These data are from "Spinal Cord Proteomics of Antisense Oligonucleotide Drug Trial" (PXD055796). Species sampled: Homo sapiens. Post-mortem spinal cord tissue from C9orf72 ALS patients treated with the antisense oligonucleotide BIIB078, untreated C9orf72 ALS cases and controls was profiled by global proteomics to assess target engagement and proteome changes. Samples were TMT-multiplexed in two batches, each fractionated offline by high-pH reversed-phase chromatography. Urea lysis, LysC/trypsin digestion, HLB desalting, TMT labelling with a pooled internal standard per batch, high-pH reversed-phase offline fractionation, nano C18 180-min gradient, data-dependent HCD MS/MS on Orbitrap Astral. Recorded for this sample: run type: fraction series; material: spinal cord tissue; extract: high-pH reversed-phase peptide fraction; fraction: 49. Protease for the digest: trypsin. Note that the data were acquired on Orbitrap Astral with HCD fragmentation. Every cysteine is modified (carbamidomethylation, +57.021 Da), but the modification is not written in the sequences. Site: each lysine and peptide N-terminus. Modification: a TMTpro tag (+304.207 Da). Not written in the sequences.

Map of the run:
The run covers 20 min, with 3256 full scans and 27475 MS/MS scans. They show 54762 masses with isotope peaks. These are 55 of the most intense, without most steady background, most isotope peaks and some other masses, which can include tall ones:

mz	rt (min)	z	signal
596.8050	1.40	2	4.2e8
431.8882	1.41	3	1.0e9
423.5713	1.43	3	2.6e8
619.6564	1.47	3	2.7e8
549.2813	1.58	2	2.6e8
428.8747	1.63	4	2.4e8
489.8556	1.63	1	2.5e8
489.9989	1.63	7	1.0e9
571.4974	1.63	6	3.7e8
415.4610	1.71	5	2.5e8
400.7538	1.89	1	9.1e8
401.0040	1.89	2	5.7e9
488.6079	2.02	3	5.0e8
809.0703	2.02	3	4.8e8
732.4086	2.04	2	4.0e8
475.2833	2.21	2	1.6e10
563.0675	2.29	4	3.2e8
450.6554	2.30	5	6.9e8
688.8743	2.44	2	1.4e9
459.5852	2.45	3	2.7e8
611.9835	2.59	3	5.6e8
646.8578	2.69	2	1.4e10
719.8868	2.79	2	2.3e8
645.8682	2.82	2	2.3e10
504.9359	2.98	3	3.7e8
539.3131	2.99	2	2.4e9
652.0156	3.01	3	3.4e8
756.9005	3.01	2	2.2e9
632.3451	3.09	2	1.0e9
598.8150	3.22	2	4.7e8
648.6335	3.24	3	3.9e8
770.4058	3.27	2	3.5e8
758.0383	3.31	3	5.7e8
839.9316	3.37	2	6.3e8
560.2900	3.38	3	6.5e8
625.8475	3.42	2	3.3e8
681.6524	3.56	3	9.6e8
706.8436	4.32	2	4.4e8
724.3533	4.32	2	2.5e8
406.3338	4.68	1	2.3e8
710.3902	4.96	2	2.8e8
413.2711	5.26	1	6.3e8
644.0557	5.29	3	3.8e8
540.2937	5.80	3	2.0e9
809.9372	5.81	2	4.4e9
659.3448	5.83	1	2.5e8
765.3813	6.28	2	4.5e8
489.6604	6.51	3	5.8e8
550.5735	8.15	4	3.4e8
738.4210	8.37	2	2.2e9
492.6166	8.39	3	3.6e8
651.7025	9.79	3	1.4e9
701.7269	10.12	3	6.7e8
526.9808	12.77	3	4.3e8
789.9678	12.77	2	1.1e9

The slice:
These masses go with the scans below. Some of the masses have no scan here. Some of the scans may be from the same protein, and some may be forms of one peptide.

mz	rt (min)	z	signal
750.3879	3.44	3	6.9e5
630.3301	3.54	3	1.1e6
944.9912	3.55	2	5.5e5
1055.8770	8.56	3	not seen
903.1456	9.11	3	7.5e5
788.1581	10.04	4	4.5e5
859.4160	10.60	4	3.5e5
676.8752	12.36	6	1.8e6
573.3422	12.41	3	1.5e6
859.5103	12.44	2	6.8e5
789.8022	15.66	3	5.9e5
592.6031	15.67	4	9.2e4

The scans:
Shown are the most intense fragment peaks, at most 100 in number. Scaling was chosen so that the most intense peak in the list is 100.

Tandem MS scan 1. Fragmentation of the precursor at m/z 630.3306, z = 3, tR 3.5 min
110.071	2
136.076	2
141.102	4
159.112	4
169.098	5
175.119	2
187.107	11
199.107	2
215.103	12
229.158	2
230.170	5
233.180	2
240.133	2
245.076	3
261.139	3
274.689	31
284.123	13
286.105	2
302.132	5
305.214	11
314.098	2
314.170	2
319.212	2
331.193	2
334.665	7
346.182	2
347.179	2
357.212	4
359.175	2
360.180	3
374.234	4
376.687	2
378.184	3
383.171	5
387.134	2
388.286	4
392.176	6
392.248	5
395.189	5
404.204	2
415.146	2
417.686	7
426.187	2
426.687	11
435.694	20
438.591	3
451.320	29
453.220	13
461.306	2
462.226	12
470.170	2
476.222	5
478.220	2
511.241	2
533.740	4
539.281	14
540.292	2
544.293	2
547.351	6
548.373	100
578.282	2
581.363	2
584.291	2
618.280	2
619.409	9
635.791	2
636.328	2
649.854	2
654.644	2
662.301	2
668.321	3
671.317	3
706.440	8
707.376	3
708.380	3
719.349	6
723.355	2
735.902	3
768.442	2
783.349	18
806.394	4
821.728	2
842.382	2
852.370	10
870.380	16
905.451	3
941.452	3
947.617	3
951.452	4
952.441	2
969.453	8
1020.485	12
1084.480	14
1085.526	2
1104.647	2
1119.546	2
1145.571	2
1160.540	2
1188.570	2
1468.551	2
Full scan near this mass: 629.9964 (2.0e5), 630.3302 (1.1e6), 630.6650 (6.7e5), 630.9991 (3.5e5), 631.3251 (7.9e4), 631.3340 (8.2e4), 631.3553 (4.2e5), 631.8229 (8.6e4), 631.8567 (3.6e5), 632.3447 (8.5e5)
Call: SM[+15.9949]EDSVDVSAPK
ID confidence: very high
Other possibilities: none close
Peak labels: {"141.102": "internal AP-CO", "159.112": "internal SV-CO", "169.098": "internal AP", "187.107": "internal SV", "215.103": "internal VD", "245.076": "internal ED", "274.689": "y(2)++", "284.123": "internal DSV-H2O", "302.132": "internal DSV", "305.214": "intact tag", "314.170": "internal VDV", "392.248": "b(1)", "451.320": "y(1)", "539.281": "b(2)", "548.373": "y(2)", "619.409": "y(3)", "668.321": "b(3)", "706.440": "y(4)", "719.349": "b(4)-CH4SO", "783.349": "b(4)", "842.382": "a(5)", "852.370": "b(5)-H2O", "870.380": "b(5)", "905.451": "b(6)-CH4SO", "941.452": "a(6)", "951.452": "b(6)-H2O", "969.453": "b(6)", "1020.485": "b(7)-CH4SO", "1084.480": "b(7)", "1119.546": "b(8)-CH4SO"}

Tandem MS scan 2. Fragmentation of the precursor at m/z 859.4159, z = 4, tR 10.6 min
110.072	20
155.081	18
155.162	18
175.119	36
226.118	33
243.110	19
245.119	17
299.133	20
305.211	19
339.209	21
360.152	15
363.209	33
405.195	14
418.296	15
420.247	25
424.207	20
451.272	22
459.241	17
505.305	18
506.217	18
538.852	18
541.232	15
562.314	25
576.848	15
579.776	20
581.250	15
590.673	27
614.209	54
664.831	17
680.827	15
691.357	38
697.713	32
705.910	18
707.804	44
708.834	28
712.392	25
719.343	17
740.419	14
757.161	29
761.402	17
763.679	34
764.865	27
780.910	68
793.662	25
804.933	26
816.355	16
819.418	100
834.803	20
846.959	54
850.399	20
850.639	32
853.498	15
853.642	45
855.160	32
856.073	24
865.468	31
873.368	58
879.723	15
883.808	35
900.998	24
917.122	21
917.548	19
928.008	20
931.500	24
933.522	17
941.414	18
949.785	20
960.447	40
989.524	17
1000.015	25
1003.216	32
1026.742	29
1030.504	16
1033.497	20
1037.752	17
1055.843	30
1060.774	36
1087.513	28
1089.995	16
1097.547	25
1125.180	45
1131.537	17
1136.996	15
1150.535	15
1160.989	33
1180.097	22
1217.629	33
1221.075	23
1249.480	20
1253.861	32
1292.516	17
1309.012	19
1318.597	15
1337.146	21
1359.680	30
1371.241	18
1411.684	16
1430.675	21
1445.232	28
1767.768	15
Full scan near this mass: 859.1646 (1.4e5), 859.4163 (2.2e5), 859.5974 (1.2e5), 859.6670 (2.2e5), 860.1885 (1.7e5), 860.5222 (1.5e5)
Call: GEAEQPGGSGGQGPPPAPQLTETLGFYESDR picked at isotope +1
ID confidence: high
Other possibilities: none close
Peak labels: {"175.119": "y(1)", "305.211": "intact tag", "360.152": "y(3)-NH3", "506.217": "y(4)", "562.314": "b(3)", "691.357": "b(4)", "816.355": "y(6)", "819.418": "b(5)", "873.368": "y(7)", "1030.504": "b(8)", "1087.513": "y(9)", "1150.535": "y(22)-NH3++", "1430.675": "y(12)"}

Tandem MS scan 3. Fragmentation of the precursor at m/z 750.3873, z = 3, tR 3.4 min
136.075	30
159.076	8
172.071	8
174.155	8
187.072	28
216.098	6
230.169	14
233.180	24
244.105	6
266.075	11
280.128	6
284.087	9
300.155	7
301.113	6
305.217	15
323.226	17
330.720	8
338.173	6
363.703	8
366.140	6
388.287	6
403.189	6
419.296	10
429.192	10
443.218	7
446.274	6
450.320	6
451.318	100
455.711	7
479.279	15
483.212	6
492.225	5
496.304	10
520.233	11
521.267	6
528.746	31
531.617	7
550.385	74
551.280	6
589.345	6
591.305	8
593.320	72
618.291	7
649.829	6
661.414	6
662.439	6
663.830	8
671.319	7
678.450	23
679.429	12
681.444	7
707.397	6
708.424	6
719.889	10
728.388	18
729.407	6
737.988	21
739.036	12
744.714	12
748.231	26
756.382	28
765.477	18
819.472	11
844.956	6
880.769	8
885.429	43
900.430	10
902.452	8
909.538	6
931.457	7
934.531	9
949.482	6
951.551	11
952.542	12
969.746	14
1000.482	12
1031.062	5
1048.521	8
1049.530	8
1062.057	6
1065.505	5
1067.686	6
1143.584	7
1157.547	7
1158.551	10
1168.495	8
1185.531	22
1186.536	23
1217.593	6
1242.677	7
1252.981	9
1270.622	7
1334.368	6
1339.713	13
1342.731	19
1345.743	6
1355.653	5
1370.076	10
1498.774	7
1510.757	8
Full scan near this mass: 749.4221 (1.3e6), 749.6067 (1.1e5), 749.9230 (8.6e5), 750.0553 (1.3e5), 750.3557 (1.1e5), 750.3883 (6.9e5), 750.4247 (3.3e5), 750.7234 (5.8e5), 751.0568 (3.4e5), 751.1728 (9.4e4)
Call: SSNYENGEIGESQVK
ID confidence: very high
Other possibilities: none close
Peak labels: {"136.075": "Y immonium", "300.155": "internal GEI", "301.113": "internal ENG", "305.217": "intact tag", "451.318": "y(1)", "479.279": "b(2)", "550.385": "y(2)", "593.320": "b(3)", "661.414": "y(3)-NH3", "678.450": "y(3)", "728.388": "a(4)", "744.714": "p-NH3+++", "756.382": "b(4)", "765.477": "y(4)", "885.429": "b(5)", "934.531": "y(6)-NH3", "951.551": "y(6)", "1168.495": "b(8)-NH3", "1185.531": "b(8)", "1186.536": "b(8) 13C", "1355.653": "b(10)"}

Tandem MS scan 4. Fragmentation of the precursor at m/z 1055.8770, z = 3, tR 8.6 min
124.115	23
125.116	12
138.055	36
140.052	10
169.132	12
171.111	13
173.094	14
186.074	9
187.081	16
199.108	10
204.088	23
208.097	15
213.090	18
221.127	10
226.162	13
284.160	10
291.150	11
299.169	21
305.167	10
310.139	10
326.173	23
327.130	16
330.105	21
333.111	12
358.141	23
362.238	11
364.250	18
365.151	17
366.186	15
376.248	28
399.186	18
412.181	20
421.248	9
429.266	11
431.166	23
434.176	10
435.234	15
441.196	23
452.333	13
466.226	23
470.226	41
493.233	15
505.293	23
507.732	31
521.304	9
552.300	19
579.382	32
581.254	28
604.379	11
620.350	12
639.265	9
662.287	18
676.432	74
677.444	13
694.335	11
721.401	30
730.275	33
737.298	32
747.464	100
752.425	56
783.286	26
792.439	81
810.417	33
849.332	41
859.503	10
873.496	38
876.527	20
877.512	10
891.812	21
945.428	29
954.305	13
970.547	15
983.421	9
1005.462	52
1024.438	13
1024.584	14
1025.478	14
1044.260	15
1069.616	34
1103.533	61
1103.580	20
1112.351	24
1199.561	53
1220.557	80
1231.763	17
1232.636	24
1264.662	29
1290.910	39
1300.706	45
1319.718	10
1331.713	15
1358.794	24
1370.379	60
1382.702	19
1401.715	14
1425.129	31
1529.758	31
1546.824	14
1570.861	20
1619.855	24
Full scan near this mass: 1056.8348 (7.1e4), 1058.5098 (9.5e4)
Call: TDVTAPDVEVSQPGM[+15.9949]EVDVEAPGAK
ID confidence: very high
Other possibilities: none close
Peak labels: {"226.162": "y(1)++", "441.196": "internal PDVE", "579.382": "y(3)", "620.350": "b(3)", "676.432": "y(4)", "721.401": "b(4)", "747.464": "y(5)", "792.439": "b(5)", "810.417": "y(13)++", "876.527": "y(6)", "1103.580": "b(8)", "1232.636": "b(9)", "1300.706": "y(10)-H2O", "1331.713": "b(10)", "1529.758": "b(12)-NH3", "1619.855": "y(13)"}

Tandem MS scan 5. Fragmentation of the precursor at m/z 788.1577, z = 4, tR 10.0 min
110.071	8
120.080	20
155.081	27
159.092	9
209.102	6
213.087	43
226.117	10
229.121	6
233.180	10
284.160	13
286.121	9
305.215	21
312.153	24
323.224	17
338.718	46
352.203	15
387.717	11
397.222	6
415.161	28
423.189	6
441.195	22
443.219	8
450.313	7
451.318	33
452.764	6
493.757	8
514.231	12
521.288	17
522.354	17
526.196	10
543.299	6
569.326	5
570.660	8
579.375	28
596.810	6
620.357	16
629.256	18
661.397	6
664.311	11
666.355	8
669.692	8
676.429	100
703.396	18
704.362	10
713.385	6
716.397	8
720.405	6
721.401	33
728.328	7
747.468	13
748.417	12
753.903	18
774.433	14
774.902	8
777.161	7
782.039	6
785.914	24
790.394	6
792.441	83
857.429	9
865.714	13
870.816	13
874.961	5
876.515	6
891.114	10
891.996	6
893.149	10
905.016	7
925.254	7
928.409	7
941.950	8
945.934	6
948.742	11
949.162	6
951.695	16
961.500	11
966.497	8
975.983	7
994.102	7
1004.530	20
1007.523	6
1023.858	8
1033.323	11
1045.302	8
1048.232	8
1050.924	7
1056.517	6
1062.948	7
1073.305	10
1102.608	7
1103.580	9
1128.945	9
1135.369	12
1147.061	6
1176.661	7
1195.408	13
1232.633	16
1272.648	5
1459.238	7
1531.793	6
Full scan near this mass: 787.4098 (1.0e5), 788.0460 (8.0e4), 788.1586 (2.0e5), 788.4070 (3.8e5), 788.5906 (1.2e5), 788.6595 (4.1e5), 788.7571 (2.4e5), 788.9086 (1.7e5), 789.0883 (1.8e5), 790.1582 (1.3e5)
Against scan 4, the neutral mass is about 16.01 Da lighter. Shared peaks include that scan's b(4), b(5), b(8), b(9), y(3), y(4), y(5) and y(6).
Call: TDVTAPDVEVSQPGMEVDVEAPGAK
ID confidence: very high
Other possibilities: none close
Peak labels: {"226.117": "internal APG", "286.121": "internal PGM", "305.215": "intact tag", "312.153": "internal PDV", "338.718": "y(4)++", "415.161": "internal PGME", "441.195": "internal PDVE", "451.318": "y(1)", "514.231": "internal PGMEV", "521.288": "b(2)", "522.354": "y(2)", "579.375": "y(3)", "620.357": "b(3)", "629.256": "internal PGMEVD", "676.429": "y(4)", "703.396": "b(4)-H2O", "721.401": "b(4)", "747.468": "y(5)", "753.903": "y(12)++", "774.433": "b(5)-H2O", "792.441": "b(5)", "857.429": "y(14)-H2O++", "876.515": "y(6)", "1004.530": "b(7)", "1103.580": "b(8)", "1232.633": "b(9)"}

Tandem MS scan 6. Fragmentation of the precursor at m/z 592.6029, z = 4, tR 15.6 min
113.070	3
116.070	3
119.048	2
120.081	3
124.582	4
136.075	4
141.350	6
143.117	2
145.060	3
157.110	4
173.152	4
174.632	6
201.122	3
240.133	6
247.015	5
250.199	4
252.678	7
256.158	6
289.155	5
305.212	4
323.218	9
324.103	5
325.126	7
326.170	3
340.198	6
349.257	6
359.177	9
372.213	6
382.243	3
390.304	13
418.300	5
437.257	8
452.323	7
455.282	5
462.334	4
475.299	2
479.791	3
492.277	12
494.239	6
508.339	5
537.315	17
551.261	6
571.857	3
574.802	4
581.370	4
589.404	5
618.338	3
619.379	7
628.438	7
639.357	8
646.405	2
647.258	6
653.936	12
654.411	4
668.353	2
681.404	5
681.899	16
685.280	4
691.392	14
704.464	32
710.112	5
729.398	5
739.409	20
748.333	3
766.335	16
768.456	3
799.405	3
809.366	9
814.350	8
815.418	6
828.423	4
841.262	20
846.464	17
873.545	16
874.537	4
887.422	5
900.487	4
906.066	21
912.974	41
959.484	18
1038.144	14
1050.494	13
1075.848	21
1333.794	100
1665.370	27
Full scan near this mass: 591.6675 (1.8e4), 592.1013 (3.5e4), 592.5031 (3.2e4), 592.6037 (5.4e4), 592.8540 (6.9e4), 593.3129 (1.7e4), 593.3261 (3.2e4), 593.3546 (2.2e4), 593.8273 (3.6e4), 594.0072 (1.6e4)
Call: ILGLGDLGVYGMGIPVGK
ID confidence: high
Other possibilities: none close
Peak labels: {"136.075": "Y immonium", "390.304": "a(1)", "418.300": "b(1)", "508.339": "y(2)", "589.404": "y(3)-H2O", "691.392": "y(11)++", "704.464": "y(4)", "873.545": "b(6)"}

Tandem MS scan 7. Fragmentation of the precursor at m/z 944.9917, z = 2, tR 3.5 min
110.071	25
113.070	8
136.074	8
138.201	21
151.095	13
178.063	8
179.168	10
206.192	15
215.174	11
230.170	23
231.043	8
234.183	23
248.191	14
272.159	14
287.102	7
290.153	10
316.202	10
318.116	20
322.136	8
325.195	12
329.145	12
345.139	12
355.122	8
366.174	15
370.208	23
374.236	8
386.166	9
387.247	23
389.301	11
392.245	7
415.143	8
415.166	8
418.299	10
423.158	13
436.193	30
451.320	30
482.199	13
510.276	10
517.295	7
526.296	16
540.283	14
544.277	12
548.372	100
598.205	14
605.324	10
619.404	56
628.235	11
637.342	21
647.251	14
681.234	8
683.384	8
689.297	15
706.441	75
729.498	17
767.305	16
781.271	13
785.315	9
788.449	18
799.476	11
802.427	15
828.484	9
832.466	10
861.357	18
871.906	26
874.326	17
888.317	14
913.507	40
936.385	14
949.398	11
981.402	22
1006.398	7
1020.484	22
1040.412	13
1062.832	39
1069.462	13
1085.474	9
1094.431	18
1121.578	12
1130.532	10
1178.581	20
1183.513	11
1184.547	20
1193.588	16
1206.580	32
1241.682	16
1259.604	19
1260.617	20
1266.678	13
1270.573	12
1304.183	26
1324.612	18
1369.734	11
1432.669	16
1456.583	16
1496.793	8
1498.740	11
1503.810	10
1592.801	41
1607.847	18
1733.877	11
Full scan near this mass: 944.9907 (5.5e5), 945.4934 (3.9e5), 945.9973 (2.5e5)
Same neutral mass as scan 1, at another charge and at about the same time. The peaks in common include that scan's b(1), y(1), y(2), y(3) and y(4).
Call: SM[+15.9949]EDSVDVSAPK
ID confidence: high
Other possibilities: none close
Peak labels: {"392.245": "b(1)", "451.320": "y(1)", "548.372": "y(2)", "619.404": "y(3)", "706.441": "y(4)", "1020.484": "b(7)-CH4SO", "1206.580": "b(9)-CH4SO", "1270.573": "b(9)"}

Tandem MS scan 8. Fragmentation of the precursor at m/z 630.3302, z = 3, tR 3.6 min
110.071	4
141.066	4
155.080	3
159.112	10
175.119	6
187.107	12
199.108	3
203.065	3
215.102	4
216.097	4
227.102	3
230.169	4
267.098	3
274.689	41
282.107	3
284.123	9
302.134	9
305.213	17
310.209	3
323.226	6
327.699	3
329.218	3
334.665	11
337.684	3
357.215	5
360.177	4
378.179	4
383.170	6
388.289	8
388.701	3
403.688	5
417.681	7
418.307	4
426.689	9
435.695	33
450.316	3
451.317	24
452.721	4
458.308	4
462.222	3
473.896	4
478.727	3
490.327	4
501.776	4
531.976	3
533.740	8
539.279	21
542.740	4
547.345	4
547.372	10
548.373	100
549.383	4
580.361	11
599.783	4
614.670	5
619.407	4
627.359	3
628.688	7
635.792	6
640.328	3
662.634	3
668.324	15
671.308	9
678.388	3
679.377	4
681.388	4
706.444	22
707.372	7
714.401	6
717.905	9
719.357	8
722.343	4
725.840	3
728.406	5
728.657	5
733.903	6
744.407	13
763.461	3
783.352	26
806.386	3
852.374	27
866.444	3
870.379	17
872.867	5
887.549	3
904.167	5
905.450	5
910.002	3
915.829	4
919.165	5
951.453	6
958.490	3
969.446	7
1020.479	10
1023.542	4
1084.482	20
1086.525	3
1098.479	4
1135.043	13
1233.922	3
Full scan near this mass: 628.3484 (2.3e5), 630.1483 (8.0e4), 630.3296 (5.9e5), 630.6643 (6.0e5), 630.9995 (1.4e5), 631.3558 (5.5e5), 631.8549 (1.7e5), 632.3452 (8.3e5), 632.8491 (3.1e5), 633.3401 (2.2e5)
The same neutral mass as scan 7, in a different charge state and at about the same time. Recurring here: that scan's y(1), y(2), y(3) and y(4).
Call: SM[+15.9949]EDSVDVSAPK
ID confidence: very high
Other possibilities: none close
Peak labels: {"159.112": "internal SV-CO", "187.107": "internal SV", "203.065": "internal DS", "215.102": "internal VD", "274.689": "y(2)++", "284.123": "internal DSV-H2O", "302.134": "internal DSV", "305.213": "intact tag", "310.209": "y(3)++", "451.317": "y(1)", "539.279": "b(2)", "548.373": "y(2)", "619.407": "y(3)", "640.328": "a(3)", "668.324": "b(3)", "706.444": "y(4)", "783.352": "b(4)", "806.386": "b(5)-CH4SO", "852.374": "b(5)-H2O", "870.379": "b(5)", "905.450": "b(6)-CH4SO", "951.453": "b(6)-H2O", "969.446": "b(6)", "1020.479": "b(7)-CH4SO", "1084.482": "b(7)"}

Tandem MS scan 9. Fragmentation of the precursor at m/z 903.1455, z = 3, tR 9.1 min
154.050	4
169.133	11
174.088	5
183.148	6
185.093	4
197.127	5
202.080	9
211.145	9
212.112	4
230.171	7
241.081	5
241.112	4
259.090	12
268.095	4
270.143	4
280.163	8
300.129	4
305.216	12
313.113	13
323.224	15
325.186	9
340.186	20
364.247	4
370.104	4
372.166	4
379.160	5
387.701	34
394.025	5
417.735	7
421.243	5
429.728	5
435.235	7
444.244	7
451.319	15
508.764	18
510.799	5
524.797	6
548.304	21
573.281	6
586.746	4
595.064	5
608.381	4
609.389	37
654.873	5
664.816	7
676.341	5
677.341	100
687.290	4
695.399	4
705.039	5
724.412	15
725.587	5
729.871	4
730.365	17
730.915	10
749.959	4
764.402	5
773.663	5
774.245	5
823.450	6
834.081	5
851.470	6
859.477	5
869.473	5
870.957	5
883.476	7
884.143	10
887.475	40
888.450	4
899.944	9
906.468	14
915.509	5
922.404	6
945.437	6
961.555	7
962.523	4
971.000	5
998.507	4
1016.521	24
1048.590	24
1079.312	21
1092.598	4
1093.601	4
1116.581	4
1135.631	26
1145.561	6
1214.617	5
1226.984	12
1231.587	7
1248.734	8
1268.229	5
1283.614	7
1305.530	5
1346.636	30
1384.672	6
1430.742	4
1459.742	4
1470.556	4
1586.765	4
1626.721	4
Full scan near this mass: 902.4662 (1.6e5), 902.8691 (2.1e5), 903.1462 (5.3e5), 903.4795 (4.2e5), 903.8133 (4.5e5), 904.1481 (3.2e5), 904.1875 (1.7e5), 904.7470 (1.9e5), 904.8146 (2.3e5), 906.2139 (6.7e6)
Call: GGEEPIEESNILSPVQDGTK
ID confidence: very high
Other possibilities: none close
Peak labels: {"305.216": "intact tag", "325.186": "internal PVQ", "340.186": "internal EPI", "417.735": "y(5)-H2O++", "451.319": "y(1)", "524.797": "y(7)++", "548.304": "b(3)", "609.389": "y(3)", "677.341": "b(4)", "724.412": "y(4)", "859.477": "a(6)", "869.473": "b(6)-H2O", "887.475": "b(6)", "998.507": "b(7)-H2O", "1016.521": "b(7)", "1048.590": "y(7)", "1135.631": "y(8)", "1145.561": "b(8)", "1346.636": "b(10)", "1459.742": "b(11)"}

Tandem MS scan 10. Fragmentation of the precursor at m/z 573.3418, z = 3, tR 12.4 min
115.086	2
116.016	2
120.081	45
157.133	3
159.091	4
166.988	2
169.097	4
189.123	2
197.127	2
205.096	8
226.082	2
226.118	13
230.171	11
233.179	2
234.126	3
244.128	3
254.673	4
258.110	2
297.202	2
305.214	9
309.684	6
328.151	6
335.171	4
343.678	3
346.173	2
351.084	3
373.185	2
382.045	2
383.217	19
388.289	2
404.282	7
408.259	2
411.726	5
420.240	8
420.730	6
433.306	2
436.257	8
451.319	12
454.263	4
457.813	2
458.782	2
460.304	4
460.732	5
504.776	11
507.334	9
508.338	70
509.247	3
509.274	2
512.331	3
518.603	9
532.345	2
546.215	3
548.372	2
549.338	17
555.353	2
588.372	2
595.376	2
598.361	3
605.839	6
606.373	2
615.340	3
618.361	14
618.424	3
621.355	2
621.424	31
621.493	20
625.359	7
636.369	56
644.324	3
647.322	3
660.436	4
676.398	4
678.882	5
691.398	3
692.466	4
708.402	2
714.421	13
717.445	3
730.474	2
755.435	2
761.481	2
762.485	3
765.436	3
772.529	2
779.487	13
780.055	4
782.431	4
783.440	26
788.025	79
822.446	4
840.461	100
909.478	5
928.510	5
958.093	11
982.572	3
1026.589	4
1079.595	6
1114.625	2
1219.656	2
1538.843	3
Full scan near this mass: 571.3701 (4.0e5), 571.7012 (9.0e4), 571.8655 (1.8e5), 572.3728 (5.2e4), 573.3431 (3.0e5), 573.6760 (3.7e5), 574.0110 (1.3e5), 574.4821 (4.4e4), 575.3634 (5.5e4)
Call: MLSFGVSALGK
ID confidence: very high
Other possibilities: none close
Peak labels: {"120.081": "F immonium", "205.096": "internal FG", "226.118": "internal GVS-H2O", "244.128": "internal GVS", "254.673": "y(2)++", "305.214": "intact tag", "408.259": "a(1)", "433.306": "y(1)-H2O", "436.257": "b(1)", "451.319": "y(1)", "508.338": "y(2)", "549.338": "b(2)", "618.361": "b(3)-H2O", "621.424": "y(3)", "636.369": "b(3)", "692.466": "y(4)", "761.481": "y(5)-H2O", "765.436": "b(4)-H2O", "779.487": "y(5)", "783.440": "b(4)", "822.446": "b(5)-H2O", "840.461": "b(5)", "1079.595": "b(8)-H2O"}

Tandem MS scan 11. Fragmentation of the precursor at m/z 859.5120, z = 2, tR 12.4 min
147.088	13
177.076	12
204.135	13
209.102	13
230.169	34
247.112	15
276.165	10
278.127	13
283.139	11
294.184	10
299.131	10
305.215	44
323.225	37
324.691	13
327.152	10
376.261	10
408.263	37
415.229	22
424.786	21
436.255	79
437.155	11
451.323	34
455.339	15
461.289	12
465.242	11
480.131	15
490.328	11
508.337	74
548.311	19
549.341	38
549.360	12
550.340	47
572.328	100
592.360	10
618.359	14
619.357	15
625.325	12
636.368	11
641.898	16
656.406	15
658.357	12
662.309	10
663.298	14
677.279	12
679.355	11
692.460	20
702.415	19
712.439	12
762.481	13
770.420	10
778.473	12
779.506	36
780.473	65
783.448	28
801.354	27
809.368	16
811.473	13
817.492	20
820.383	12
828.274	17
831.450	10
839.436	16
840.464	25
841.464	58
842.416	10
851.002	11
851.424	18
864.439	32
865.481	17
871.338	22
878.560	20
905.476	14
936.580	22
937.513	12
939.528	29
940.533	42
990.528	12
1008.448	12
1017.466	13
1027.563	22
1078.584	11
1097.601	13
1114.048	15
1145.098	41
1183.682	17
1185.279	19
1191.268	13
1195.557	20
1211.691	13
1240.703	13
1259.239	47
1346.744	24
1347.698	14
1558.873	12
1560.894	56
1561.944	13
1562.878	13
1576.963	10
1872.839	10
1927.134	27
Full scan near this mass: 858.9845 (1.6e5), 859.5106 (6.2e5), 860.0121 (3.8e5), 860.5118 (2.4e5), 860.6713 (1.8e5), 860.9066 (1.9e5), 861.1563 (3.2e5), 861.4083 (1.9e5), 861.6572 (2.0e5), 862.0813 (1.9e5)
Same neutral mass as scan 10, at another charge and at about the same time. Recurring here: scan 10's b(1), b(2), b(3), b(4), b(5), y(1), y(2) and y(4).
Call: MLSFGVSALGK
ID confidence: very high
Other possibilities: none close
Peak labels: {"305.215": "intact tag", "408.263": "a(1)", "436.255": "b(1)", "451.323": "y(1)", "508.337": "y(2)", "549.341": "b(2)", "618.359": "b(3)-H2O", "636.368": "b(3)", "641.898": "y(10)++", "692.460": "y(4)", "762.481": "y(5)-NH3", "779.506": "y(5)", "783.448": "b(4)", "840.464": "b(5)", "851.002": "p-NH3++", "878.560": "y(6)", "939.528": "b(6)", "1097.601": "b(8)"}

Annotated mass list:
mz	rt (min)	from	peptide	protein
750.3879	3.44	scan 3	SSNYENGEIGESQVK	ITPR2
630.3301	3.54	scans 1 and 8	SM[+15.9949]EDSVDVSAPK	AHNAK2
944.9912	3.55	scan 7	SM[+15.9949]EDSVDVSAPK	AHNAK2
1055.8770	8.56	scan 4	TDVTAPDVEVSQPGM[+15.9949]EVDVEAPGAK	AHNAK2
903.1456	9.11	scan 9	GGEEPIEESNILSPVQDGTK	ITPR2
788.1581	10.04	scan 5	TDVTAPDVEVSQPGMEVDVEAPGAK	AHNAK2
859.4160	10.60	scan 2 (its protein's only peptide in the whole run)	GEAEQPGGSGGQGPPPAPQLTETLGFYESDR picked at isotope +1	TAPT1 (rests on one peptide)
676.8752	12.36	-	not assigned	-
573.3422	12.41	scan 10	MLSFGVSALGK	AHNAK2
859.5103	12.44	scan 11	MLSFGVSALGK	AHNAK2
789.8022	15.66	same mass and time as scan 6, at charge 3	ILGLGDLGVYGMGIPVGK	ME2
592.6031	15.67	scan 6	ILGLGDLGVYGMGIPVGK	ME2

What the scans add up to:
- Scans 1, 4, 5, 7, 8, 10 and 11: 3 peptides of Protein AHNAK2 (AHNAK2, Q8IVF2). These scans cover residues 851-862, 2325-2335 and 3095-3119 of its 5795 residues.
- Scans 3 and 9: 2 peptides of Inositol 1,4,5-trisphosphate-gated calcium channel ITPR2 (ITPR2, Q14571). These scans cover residues 1133-1167 of its 2701 residues.